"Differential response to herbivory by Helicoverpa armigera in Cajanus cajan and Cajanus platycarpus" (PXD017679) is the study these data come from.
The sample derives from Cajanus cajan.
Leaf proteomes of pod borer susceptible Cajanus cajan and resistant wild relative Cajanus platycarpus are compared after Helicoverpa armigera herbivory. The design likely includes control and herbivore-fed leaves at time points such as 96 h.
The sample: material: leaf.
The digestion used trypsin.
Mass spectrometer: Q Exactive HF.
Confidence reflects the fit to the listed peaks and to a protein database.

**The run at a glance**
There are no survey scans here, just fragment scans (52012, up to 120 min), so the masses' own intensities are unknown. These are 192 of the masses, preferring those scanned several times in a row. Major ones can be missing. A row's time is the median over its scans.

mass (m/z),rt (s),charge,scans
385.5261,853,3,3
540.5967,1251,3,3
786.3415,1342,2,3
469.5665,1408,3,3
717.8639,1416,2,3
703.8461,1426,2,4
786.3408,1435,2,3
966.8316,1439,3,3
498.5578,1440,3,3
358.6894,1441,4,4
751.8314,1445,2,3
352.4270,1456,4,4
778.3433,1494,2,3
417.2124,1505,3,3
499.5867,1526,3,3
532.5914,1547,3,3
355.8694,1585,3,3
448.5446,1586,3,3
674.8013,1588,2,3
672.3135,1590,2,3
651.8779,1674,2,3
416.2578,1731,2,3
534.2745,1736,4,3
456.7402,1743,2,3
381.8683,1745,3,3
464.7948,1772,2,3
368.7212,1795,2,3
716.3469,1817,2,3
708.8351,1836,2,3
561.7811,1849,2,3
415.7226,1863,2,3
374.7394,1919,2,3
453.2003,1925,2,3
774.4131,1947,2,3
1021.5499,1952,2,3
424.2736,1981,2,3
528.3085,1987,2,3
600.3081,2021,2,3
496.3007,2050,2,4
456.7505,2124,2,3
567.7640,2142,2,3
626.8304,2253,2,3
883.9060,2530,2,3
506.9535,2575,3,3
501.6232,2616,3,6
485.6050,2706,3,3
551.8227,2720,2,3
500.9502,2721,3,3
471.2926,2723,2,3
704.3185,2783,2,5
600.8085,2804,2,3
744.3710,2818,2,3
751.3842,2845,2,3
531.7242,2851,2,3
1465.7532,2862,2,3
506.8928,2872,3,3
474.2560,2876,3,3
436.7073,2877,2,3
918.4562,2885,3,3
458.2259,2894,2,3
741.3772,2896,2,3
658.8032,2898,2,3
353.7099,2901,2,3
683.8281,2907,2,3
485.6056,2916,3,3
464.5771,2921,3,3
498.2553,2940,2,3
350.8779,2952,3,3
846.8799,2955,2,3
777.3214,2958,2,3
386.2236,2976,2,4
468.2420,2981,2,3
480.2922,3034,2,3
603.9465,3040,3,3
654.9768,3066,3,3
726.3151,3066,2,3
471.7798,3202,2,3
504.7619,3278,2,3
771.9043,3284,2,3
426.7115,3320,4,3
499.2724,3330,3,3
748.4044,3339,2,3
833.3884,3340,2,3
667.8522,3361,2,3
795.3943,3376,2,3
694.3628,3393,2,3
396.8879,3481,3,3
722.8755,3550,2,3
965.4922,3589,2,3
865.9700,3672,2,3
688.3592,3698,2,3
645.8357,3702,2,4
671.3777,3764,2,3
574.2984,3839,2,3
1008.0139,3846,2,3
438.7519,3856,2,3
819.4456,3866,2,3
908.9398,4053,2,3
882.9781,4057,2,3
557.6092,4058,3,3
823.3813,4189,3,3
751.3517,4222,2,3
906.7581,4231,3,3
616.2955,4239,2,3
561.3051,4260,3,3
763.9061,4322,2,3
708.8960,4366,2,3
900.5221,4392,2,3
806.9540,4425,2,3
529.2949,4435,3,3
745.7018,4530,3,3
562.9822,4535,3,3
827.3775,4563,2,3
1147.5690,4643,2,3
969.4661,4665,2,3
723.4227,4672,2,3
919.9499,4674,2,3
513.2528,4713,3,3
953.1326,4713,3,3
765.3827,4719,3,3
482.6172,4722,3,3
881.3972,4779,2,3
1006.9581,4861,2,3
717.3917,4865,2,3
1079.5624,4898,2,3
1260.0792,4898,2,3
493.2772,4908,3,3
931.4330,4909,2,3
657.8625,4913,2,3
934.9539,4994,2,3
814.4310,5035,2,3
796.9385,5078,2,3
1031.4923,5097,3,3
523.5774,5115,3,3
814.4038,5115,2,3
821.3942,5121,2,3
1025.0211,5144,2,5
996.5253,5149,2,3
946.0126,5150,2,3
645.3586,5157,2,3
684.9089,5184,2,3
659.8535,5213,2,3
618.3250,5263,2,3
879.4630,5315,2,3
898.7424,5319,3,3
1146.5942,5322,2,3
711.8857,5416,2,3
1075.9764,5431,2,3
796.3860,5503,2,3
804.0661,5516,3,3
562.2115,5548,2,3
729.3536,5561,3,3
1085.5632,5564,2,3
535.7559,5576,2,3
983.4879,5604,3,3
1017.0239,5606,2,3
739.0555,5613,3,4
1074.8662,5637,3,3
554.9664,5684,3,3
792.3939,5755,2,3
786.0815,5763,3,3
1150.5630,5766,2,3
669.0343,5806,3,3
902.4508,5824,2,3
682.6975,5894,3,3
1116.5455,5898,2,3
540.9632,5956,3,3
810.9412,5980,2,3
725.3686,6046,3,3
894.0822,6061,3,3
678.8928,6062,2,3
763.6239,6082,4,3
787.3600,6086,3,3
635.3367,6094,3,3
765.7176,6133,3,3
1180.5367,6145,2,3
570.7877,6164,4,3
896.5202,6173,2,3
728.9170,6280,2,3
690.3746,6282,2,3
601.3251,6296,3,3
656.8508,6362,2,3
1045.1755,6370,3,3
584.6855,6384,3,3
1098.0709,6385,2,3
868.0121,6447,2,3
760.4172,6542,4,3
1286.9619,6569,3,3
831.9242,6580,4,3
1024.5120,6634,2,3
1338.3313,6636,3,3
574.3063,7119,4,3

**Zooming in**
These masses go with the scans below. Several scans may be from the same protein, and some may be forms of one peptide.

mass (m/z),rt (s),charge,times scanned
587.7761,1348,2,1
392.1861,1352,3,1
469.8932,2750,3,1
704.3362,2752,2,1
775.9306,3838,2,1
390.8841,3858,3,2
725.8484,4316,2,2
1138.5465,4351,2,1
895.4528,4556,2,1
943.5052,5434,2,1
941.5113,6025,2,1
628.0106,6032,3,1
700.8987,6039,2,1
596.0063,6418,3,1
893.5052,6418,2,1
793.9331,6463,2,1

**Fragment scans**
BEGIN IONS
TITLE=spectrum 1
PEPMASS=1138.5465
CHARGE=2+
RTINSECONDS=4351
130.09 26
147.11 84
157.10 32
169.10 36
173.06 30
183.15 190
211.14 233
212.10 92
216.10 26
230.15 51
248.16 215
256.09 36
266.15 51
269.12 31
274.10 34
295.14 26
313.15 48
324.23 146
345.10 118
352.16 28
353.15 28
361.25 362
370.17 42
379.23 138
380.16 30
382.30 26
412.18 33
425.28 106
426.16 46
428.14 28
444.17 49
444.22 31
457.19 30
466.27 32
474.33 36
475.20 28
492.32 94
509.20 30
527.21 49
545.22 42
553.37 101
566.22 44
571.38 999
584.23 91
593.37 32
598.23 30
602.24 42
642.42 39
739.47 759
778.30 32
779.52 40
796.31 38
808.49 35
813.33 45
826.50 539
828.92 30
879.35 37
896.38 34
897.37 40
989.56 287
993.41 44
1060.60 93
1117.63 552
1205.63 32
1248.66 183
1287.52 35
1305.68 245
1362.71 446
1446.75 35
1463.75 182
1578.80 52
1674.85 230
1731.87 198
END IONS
What it could be:
1. VGDGDTGPNTGGMGAYSPAPILTK	99%
Protein: phosphoribosylamine--glycine ligase (KK1_007070, A0A151U4Z1)
Assignments: 130.09 y1-NH3; 147.11 y1; 157.10 b2; 169.10 int PA; 173.06 int GD; 183.15 int PI-CO; 211.14 int PI; 212.10 int PN; 216.10 int NT; 230.15 y2-H2O; 248.16 y2; 256.09 int GDT-H2O; 266.15 int PAP; 269.12 int GPN; 274.10 int GDT; 295.14 int PNT-H2O; 313.15 int PNT; 324.23 int PIL; 345.10 int GDGD; 361.25 y3; 370.17 int TGPN; 379.23 int PAPI; 425.28 int PILT; 426.16 b5-H2O; 444.17 b5; 474.33 y4; 492.32 int PAPIL; 527.21 b6-H2O; 545.22 b6; 553.37 y5-H2O; 571.38 y5; 584.23 b7-H2O; 593.37 int PAPILT; 602.24 b7; 642.42 y6; 739.47 y7; 796.31 b9-NH3; 808.49 y8-H2O; 813.33 b9; 826.50 y8; 828.92 y17-H2O^2; 896.38 b10-H2O; 897.37 b10-NH3; 989.56 y9; 1060.60 y10; 1117.63 y11; 1248.66 y12; 1287.52 b15; 1305.68 y13; 1362.71 y14; 1463.75 y15; 1674.85 y17; 1731.87 y18

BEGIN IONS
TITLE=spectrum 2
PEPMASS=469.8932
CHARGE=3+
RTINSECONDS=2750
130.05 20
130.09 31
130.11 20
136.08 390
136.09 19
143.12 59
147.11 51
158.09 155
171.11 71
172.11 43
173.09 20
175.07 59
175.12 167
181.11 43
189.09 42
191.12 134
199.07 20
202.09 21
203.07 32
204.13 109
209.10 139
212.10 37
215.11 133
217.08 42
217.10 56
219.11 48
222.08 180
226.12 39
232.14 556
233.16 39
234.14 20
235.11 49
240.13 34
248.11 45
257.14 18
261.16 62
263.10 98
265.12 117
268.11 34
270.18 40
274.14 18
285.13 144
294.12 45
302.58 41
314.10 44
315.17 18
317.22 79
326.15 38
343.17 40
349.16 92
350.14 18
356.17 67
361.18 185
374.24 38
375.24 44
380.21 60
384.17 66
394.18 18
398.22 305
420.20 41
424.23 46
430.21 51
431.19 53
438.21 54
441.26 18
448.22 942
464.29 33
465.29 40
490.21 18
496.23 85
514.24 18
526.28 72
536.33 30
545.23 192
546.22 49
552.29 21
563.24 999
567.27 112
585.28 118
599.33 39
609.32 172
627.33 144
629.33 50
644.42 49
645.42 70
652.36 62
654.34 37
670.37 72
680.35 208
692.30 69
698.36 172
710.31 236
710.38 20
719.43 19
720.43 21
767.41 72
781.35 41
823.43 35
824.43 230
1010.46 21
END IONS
What it could be:
1. IFHAGTAFDSEGR	99%
Protein: phosphoribosylamine--glycine ligase (KK1_007070, A0A151U4Z1)
Assignments: 158.09 y1-NH3; 173.09 int TA; 175.07 int DS-CO; 175.12 y1; 181.11 int HA-CO; 189.09 int SE-CO; 191.12 int AF-CO; 199.07 int SE-H2O; 203.07 int DS; 209.10 int HA; 215.11 y2-NH3; 217.08 int SE; 219.11 int AF; 232.14 y2; 233.16 a2; 235.11 int FD-CO; 257.14 int FH-CO; 261.16 b2; 263.10 int FD; 285.13 int FH; 343.17 y3-H2O; 350.14 int FDS; 361.18 y3; 380.21 b3-H2O; 398.22 b3; 430.21 y4-H2O; 431.19 y4-NH3; 448.22 y4; 526.28 b5; 545.23 y5-H2O; 546.22 y5-NH3; 563.24 y5; 599.33 a6; 609.32 b6-H2O; 627.33 b6; 670.37 a7; 680.35 b7-H2O; 692.30 y6-H2O; 698.36 b7; 710.31 y6; 781.35 y7; 1010.46 y10

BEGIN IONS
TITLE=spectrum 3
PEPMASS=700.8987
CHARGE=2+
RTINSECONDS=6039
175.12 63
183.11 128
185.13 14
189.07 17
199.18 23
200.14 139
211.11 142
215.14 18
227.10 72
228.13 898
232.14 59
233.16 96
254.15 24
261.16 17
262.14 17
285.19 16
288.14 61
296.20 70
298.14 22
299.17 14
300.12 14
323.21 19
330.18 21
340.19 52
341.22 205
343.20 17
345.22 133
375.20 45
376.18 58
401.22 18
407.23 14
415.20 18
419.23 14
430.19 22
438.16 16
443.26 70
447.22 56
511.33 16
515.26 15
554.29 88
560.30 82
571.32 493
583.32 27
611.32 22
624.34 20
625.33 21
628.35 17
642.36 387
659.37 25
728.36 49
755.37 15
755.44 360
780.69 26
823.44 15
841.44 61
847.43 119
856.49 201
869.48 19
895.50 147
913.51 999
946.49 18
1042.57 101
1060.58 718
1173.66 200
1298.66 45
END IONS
What it could be:
1. LNLFGTLAPEIGR	99%
Protein: non-specific serine/threonine protein kinase (KK1_020310, A0A151U9V2)
Assignments: 175.12 y1; 185.13 int LA; 200.14 a2; 211.11 b2-NH3; 215.14 int TL; 227.10 int PE; 228.13 b2; 232.14 y2; 233.16 int LF-CO; 261.16 int LF; 298.14 int APE; 323.21 b3-H2O; 340.19 int PEI; 341.22 b3; 343.20 int GTLA; 345.22 y3; 375.20 int NLF; 419.23 int LFGT; 554.29 y5-NH3; 571.32 y5; 624.34 y6-H2O; 625.33 y6-NH3; 628.35 b6-H2O; 642.36 y6; 755.44 y7; 856.49 y8; 895.50 y9-H2O; 913.51 y9; 1042.57 y10-H2O; 1060.58 y10; 1173.66 y11

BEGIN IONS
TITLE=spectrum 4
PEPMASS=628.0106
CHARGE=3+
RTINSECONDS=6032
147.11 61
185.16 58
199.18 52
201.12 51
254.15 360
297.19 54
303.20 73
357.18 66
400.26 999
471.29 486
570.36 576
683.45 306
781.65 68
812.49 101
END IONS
What it could be:
1. GTLIENLEEAELVAPGVK	90%
Protein: phosphoribosylamine--glycine ligase (KK1_007070, A0A151U4Z1)
Assignments: 147.11 y1; 254.15 b3-H2O; 303.20 y3; 357.18 int IEN; 400.26 y4; 471.29 y5; 570.36 y6; 683.45 y7; 812.49 y8

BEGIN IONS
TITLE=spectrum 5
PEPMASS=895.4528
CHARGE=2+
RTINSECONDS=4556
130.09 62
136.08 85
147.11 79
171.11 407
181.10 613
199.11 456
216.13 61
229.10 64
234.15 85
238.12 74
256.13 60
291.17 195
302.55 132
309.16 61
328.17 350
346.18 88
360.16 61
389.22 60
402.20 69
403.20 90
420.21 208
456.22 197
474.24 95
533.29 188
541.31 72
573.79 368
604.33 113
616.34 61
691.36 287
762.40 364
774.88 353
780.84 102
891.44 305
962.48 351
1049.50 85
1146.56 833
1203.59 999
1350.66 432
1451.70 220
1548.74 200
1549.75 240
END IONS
What it could be:
1. AGIPTFGPSAEASALEGSK	99%
Protein: phosphoribosylamine--glycine ligase (KK1_007070, A0A151U4Z1)
Assignments: 130.09 y1-NH3; 147.11 y1; 171.11 int GI; 181.10 int PT-H2O; 199.11 int PT; 216.13 y2-H2O; 234.15 y2; 238.12 int PSA-H2O; 256.13 int PSA; 291.17 y3; 328.17 int PTF-H2O; 346.18 int PTF; 402.20 y4-H2O; 403.20 int PTFG; 420.21 y4; 533.29 y5; 573.79 y12^2; 604.33 y6; 691.36 y7; 762.40 y8; 774.88 y16^2; 891.44 y9; 962.48 y10; 1049.50 y11; 1146.56 y12; 1203.59 y13; 1350.66 y14; 1451.70 y15; 1548.74 y16; 1549.75 y16+i

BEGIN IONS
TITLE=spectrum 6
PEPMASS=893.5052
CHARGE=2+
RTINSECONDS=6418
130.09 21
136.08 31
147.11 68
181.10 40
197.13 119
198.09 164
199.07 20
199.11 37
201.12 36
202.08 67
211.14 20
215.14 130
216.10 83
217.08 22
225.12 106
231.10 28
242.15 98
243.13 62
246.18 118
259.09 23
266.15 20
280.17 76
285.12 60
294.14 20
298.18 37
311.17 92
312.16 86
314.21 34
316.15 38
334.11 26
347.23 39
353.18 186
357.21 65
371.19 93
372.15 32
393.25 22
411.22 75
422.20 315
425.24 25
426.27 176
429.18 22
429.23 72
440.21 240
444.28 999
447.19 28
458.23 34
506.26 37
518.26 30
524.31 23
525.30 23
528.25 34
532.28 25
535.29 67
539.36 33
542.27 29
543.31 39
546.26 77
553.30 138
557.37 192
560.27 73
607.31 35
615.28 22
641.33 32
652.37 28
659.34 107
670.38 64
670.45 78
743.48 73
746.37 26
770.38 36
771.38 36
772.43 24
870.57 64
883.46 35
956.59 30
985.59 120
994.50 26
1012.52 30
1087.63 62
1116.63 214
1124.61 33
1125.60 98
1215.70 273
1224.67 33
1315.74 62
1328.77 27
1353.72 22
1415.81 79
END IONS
What it could be:
1. ELQSIVMDSIIIPTVK	99%
Protein: phosphoribosylamine--glycine ligase (KK1_007070, A0A151U4Z1)
Assignments: 130.09 y1-NH3; 147.11 y1; 181.10 int PT-H2O; 198.09 int QS-H2O; 199.11 int PT; 201.12 int SI; 211.14 int IP; 215.14 a2; 216.10 int QS; 225.12 b2-H2O; 242.15 int LQ; 243.13 b2; 246.18 y2; 280.17 int PTV-H2O; 298.18 int PTV; 314.21 int SII; 316.15 int DSI; 334.11 int MDS; 347.23 y3; 353.18 b3-H2O; 371.19 b3; 426.27 y4-H2O; 429.23 int DSII; 440.21 b4-H2O; 444.28 y4; 447.19 int MDSI; 458.23 b4; 539.36 y5-H2O; 553.30 b5-H2O; 557.37 y5; 652.37 b6-H2O; 670.38 b6; 670.45 y6; 870.57 y8; 985.59 y9; 1116.63 y10; 1215.70 y11; 1415.81 y13

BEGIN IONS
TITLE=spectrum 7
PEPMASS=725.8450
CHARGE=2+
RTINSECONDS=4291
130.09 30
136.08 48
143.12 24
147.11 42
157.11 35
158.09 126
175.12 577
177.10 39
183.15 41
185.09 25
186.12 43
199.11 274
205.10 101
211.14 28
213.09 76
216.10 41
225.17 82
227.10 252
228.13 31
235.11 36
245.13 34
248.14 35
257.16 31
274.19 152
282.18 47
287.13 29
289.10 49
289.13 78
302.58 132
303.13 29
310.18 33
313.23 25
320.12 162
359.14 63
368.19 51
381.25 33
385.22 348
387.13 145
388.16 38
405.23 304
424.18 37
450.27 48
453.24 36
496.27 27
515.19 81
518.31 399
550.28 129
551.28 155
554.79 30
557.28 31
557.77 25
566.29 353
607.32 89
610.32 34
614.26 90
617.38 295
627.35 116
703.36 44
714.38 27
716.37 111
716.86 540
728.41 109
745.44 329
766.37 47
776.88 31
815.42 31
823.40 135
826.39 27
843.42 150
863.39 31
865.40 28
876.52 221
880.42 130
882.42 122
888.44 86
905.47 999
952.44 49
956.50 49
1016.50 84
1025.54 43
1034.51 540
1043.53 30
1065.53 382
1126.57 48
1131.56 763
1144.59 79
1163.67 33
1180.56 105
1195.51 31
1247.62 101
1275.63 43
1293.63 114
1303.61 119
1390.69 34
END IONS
What it could be:
1. FGDPEC[Carbamidomethyl]QVLMVR	99%
Protein: phosphoribosylamine--glycine ligase (KK1_007070, A0A151U4Z1)
Assignments: 157.11 y1-H2O; 158.09 y1-NH3; 175.12 y1; 177.10 a2; 185.09 int DP-CO; 199.11 int PE-CO; 205.10 b2; 213.09 int DP; 227.10 int PE; 228.13 int QV; 245.13 int LM; 257.16 y2-NH3; 274.19 y2; 289.10 int C[Carbamidomethyl]Q; 320.12 b3; 387.13 int PEC[Carbamidomethyl]; 388.16 int C[Carbamidomethyl]QV; 405.23 y3; 453.24 y7^2; 515.19 int PEC[Carbamidomethyl]Q; 518.31 y4; 557.28 y9-H2O^2; 557.77 y9-NH3^2; 566.29 y9^2; 614.26 int PEC[Carbamidomethyl]QV; 617.38 y5; 728.41 y6-NH3; 745.44 y6; 888.44 y7-NH3; 905.47 y7; 1016.50 y8-H2O; 1034.51 y8; 1131.56 y9; 1303.61 y11
Further peaks fit a co-eluting peptide: RLDLESELSTMR (2+), giving 385.22 b3; 607.32 y5; 627.35 b5; 714.38 b6; 823.40 y7; 843.42 b7; 952.44 y8; 956.50 b8; 1043.53 b9; 1065.53 y9; 1144.59 b10; 1180.56 y10; 1275.63 b11; 1293.63 y11

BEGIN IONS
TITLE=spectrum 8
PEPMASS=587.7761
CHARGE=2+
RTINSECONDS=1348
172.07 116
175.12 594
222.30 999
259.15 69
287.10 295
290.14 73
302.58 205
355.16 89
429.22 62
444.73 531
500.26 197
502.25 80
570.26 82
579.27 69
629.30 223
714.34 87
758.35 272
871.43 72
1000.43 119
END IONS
What it could be:
1. GNDLEEARDR	90%
Protein: phosphoribosylamine--glycine ligase (KK1_007070, A0A151U4Z1)
Assignments: 172.07 b2; 175.12 y1; 287.10 b3; 290.14 y2; 429.22 y3-NH3; 444.73 y7^2; 500.26 y4-NH3; 502.25 y8^2; 579.27 parent-NH3^2; 629.30 y5-NH3; 758.35 y6-NH3; 871.43 y7-NH3; 1000.43 b9

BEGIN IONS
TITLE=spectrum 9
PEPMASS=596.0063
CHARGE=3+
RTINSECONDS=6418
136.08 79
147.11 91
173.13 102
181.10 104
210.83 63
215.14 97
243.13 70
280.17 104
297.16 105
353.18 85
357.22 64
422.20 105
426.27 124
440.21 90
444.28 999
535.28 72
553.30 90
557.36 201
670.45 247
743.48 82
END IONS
Same neutral mass as scan 6, in a different charge state and at about the same time. Shared peaks include that scan's b2, y1, y4, y5 and y6.
What it could be:
1. ELQSIVMDSIIIPTVK	90%
Protein: phosphoribosylamine--glycine ligase (KK1_007070, A0A151U4Z1)
Assignments: 147.11 y1; 215.14 a2; 243.13 b2; 353.18 b3-H2O; 426.27 y4-H2O; 440.21 b4-H2O; 444.28 y4; 553.30 b5-H2O; 557.36 y5; 670.45 y6

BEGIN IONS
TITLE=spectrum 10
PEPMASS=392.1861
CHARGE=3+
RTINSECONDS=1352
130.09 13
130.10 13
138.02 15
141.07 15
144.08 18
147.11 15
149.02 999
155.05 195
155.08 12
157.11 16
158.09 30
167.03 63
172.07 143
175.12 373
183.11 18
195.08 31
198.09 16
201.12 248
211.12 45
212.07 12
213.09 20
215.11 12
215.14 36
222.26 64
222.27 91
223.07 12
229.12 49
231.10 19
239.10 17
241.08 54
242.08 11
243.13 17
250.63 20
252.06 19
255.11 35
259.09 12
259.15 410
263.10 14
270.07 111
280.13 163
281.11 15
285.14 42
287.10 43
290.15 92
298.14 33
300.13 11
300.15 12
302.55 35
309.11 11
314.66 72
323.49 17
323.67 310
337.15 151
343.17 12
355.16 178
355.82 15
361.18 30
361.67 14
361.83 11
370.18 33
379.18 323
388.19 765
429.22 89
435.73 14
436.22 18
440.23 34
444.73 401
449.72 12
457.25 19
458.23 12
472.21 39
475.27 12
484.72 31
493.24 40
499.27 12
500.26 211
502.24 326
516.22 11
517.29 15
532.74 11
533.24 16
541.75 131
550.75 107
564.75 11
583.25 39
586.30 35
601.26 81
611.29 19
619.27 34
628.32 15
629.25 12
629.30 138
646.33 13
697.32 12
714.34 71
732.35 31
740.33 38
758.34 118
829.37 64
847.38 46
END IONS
The same neutral mass as scan 8, at another charge and at about the same time. The peaks in common include that scan's b2, b3, y1, y2, y7^2 and y8^2.
What it could be:
1. GNDLEEARDR	99%
Protein: phosphoribosylamine--glycine ligase (KK1_007070, A0A151U4Z1)
Assignments: 144.08 a2; 155.05 b2-NH3; 157.11 y1-H2O; 158.09 y1-NH3; 172.07 b2; 175.12 y1; 201.12 int DL-CO; 215.11 y3-NH3^2; 215.14 int LE-CO; 229.12 int DL; 231.10 int EE-CO; 241.08 int EE-H2O; 243.13 int LE; 250.63 y4-NH3^2; 259.09 int EE; 259.15 y4^2; 270.07 b3-NH3; 287.10 b3; 290.15 y2; 314.66 y5-H2O^2; 323.67 y5^2; 343.17 int ARD; 379.18 y6-H2O^2; 388.19 y6^2; 429.22 y3-NH3; 435.73 y7-H2O^2; 436.22 y7-NH3^2; 444.73 y7^2; 472.21 int EARD; 493.24 y8-H2O^2; 499.27 y4-H2O; 500.26 y4-NH3; 502.24 y8^2; 517.29 y4; 550.75 y9-NH3^2; 628.32 y5-H2O; 629.30 y5-NH3; 646.33 y5; 758.34 y6-NH3

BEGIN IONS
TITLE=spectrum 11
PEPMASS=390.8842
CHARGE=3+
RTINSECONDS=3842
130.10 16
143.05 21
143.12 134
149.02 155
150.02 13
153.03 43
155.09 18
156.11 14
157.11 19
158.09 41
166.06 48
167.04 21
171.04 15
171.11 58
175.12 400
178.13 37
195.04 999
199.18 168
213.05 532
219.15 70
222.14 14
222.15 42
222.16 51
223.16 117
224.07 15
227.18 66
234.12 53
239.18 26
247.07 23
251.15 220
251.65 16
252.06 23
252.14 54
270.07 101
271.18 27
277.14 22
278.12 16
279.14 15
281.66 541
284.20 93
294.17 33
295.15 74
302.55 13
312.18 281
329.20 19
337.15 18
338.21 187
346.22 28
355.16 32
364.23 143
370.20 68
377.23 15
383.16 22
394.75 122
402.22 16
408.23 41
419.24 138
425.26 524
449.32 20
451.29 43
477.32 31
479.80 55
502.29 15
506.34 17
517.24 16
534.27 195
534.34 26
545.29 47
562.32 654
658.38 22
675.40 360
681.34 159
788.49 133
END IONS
What it could be: unknown

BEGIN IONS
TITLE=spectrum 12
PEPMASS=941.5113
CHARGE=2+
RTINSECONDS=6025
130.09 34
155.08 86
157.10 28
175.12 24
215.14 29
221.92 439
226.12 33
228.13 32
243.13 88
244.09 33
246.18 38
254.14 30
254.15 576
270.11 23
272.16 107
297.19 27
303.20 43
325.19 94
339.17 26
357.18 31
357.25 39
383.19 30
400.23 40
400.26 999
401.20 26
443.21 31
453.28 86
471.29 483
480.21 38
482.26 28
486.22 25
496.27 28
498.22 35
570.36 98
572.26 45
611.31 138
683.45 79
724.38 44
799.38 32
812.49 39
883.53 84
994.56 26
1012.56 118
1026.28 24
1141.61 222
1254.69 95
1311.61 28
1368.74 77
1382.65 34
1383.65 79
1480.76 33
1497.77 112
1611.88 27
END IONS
The same neutral mass as scan 4, in a different charge state and at about the same time. Recurring here: that scan's y3, y4, y5, y6, y7 and y8.
What it could be:
1. GTLIENLEEAELVAPGVK	99%
Protein: phosphoribosylamine--glycine ligase (KK1_007070, A0A151U4Z1)
Assignments: 130.09 y1-NH3; 155.08 int PG; 157.10 int GV; 215.14 int TL; 226.12 int APG; 228.13 int NL; 243.13 int IE; 244.09 int EN; 246.18 y2; 254.15 b3-H2O; 272.16 b3; 303.20 y3; 325.19 int VAPG; 339.17 int IEN-H2O; 357.18 int IEN; 400.26 y4; 443.21 int LEEA; 471.29 y5; 486.22 int ENLE; 496.27 b5-H2O; 570.36 y6; 611.31 b6-NH3; 683.45 y7; 724.38 b7-NH3; 812.49 y8; 883.53 y9; 994.56 y10-H2O; 1012.56 y10; 1141.61 y11; 1254.69 y12; 1368.74 y13; 1480.76 y14-NH3; 1497.77 y14

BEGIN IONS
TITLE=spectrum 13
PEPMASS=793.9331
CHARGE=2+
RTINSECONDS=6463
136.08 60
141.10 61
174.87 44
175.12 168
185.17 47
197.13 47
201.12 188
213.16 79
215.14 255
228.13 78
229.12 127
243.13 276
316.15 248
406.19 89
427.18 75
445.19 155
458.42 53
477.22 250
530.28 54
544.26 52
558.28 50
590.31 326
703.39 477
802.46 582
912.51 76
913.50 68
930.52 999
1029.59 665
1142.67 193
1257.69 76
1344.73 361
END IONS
What it could be:
1. LESDLVQVLLAAC[Carbamidomethyl]R	99%
Protein: phosphoribosylamine--glycine ligase (KK1_007070, A0A151U4Z1)
Assignments: 175.12 y1; 185.17 int LV-CO; 201.12 int DL-CO; 213.16 int LV; 215.14 a2; 228.13 int VQ; 229.12 int DL; 243.13 b2; 316.15 int SDL; 406.19 y3; 427.18 b4-H2O; 445.19 b4; 477.22 y4; 530.28 a5; 558.28 b5; 590.31 y5; 703.39 y6; 802.46 y7; 913.50 y8-NH3; 930.52 y8; 1029.59 y9; 1142.67 y10; 1257.69 y11; 1344.73 y12

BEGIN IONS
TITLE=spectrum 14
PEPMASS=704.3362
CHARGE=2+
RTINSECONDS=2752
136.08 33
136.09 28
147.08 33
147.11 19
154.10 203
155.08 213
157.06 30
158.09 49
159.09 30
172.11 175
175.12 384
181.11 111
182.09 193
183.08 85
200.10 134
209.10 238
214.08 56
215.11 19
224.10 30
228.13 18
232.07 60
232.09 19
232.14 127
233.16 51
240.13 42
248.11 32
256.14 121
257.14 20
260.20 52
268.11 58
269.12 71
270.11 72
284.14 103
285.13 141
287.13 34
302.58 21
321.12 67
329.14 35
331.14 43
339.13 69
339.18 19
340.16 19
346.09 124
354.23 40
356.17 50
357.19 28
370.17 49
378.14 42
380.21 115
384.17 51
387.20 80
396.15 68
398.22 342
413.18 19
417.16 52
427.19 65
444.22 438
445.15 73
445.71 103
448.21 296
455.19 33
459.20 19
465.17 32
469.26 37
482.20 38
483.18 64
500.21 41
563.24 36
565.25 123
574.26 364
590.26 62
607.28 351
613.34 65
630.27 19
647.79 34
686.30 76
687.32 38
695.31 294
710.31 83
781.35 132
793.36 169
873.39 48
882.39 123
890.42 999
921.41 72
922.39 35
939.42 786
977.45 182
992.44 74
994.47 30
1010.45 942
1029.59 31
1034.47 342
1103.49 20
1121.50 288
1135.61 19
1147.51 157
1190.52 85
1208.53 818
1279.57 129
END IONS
The same neutral mass as scan 2, at another charge and at about the same time. Shared peaks include that scan's b3, y1, y2, y4, y5, y6, y7 and y10.
What it could be:
1. IFHAGTAFDSEGR	99%
Protein: phosphoribosylamine--glycine ligase (KK1_007070, A0A151U4Z1)
Assignments: 158.09 y1-NH3; 175.12 y1; 215.11 y2-NH3; 232.14 y2; 233.16 a2; 356.17 int FHA; 380.21 b3-H2O; 398.22 b3; 448.21 y4; 469.26 b4; 563.24 y5; 565.25 y11-H2O^2; 574.26 y11^2; 647.79 y12^2; 710.31 y6; 781.35 y7; 882.39 y8; 921.41 y9-H2O; 922.39 y9-NH3; 939.42 y9; 992.44 y10-H2O; 1010.45 y10; 1147.51 y11
Further peaks fit a co-eluting peptide: QASSGSPWYGPDR (2+), giving 200.10 b2; 287.13 b3; 387.20 y3; 444.22 y4; 607.28 y5; 793.36 y6; 890.42 y7; 977.45 y8; 1034.47 y9; 1121.50 y10; 1208.53 y11; 1279.57 y12

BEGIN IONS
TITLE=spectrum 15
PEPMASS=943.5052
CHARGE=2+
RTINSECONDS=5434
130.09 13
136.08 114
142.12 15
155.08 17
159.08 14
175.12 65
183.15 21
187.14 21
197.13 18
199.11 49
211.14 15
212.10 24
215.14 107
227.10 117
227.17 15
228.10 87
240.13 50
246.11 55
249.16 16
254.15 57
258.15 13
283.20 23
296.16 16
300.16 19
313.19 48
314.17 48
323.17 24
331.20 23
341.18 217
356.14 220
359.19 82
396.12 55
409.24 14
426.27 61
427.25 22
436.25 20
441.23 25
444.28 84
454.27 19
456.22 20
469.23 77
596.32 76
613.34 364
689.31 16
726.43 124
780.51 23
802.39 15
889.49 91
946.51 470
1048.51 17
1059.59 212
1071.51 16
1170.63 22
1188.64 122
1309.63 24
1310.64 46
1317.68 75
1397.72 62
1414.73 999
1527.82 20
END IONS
What it could be:
1. LTGSLPEEIGYLPNLNR	99%
Protein: non-specific serine/threonine protein kinase (KK1_020310, A0A151U9V2)
Assignments: 136.08 immonium Y; 159.08 int TG; 175.12 y1; 183.15 int LP-CO; 187.14 a2; 197.13 b2-H2O; 199.11 int PE-CO; 211.14 int LP; 212.10 int PN; 215.14 b2; 227.10 int PE; 228.10 int TGS-H2O; 240.13 int GSL-H2O; 246.11 int TGS; 254.15 b3-H2O; 258.15 int GSL; 300.16 int EIG; 331.20 a4; 341.18 b4-H2O; 356.14 int PEE; 359.19 b4; 454.27 b5-H2O; 469.23 int LPEE; 596.32 y5-NH3; 613.34 y5; 689.31 int PEEIGY; 726.43 y6; 889.49 y7; 946.51 y8; 1059.59 y9; 1170.63 y10-H2O; 1188.64 y10; 1317.68 y11; 1397.72 y12-NH3; 1414.73 y12; 1527.82 y13

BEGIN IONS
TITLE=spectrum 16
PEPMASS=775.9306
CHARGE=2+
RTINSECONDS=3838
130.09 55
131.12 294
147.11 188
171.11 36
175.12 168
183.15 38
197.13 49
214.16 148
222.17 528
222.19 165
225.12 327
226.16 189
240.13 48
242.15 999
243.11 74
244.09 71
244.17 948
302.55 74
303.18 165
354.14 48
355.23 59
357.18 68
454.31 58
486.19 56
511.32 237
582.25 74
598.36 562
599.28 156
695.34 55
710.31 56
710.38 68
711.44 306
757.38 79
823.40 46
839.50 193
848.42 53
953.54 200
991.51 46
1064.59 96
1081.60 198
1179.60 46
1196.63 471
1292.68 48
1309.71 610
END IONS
What it could be:
1. IQIDQNQISGPIPK	99%
Protein: non-specific serine/threonine protein kinase (KK1_020310, A0A151U9V2)
Assignments: 130.09 y1-NH3; 147.11 y1; 214.16 a2; 225.12 b2-NH3; 226.16 y2-H2O; 242.15 b2; 243.11 int QN; 244.09 int DQ; 244.17 y2; 355.23 b3; 357.18 int QID; 454.31 y4; 486.19 int DQNQ; 511.32 y5; 598.36 y6; 695.34 b6-NH3; 710.38 y13-H2O^2; 711.44 y7; 823.40 b7-NH3; 839.50 y8; 953.54 y9; 1081.60 y10; 1179.60 y11-NH3; 1196.63 y11; 1292.68 y12-NH3; 1309.71 y12

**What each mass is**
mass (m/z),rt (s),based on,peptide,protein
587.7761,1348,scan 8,GNDLEEARDR,phosphoribosylamine--glycine ligase (A0A151U4Z1)
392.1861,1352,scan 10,GNDLEEARDR,phosphoribosylamine--glycine ligase (A0A151U4Z1)
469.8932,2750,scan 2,IFHAGTAFDSEGR,phosphoribosylamine--glycine ligase (A0A151U4Z1)
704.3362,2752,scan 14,IFHAGTAFDSEGR,phosphoribosylamine--glycine ligase (A0A151U4Z1)
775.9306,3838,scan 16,IQIDQNQISGPIPK,non-specific serine/threonine protein kinase (A0A151U9V2)
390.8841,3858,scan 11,not assigned,-
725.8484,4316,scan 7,FGDPEC[Carbamidomethyl]QVLMVR,phosphoribosylamine--glycine ligase (A0A151U4Z1)
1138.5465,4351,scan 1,VGDGDTGPNTGGMGAYSPAPILTK,phosphoribosylamine--glycine ligase (A0A151U4Z1)
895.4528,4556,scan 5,AGIPTFGPSAEASALEGSK,phosphoribosylamine--glycine ligase (A0A151U4Z1)
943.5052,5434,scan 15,LTGSLPEEIGYLPNLNR,non-specific serine/threonine protein kinase (A0A151U9V2)
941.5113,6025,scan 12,GTLIENLEEAELVAPGVK,phosphoribosylamine--glycine ligase (A0A151U4Z1)
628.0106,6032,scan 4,GTLIENLEEAELVAPGVK,phosphoribosylamine--glycine ligase (A0A151U4Z1)
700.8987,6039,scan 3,LNLFGTLAPEIGR,non-specific serine/threonine protein kinase (A0A151U9V2)
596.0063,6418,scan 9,ELQSIVMDSIIIPTVK,phosphoribosylamine--glycine ligase (A0A151U4Z1)
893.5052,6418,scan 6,ELQSIVMDSIIIPTVK,phosphoribosylamine--glycine ligase (A0A151U4Z1)
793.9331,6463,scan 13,LESDLVQVLLAAC[Carbamidomethyl]R,phosphoribosylamine--glycine ligase (A0A151U4Z1)

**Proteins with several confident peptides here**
- Scans 1, 2, 4, 5, 6, 7, 8, 9, 10, 12, 13 and 14: 8 peptides of phosphoribosylamine--glycine ligase (KK1_007070, A0A151U4Z1). These scans cover residues 178-196, 309-348, 383-408, 440-470 and 485-494 of its 527 residues.
- Scans 3, 15 and 16: 3 peptides of non-specific serine/threonine protein kinase (KK1_020310, A0A151U9V2). These scans cover residues 91-103 and 141-171 of its 984 residues.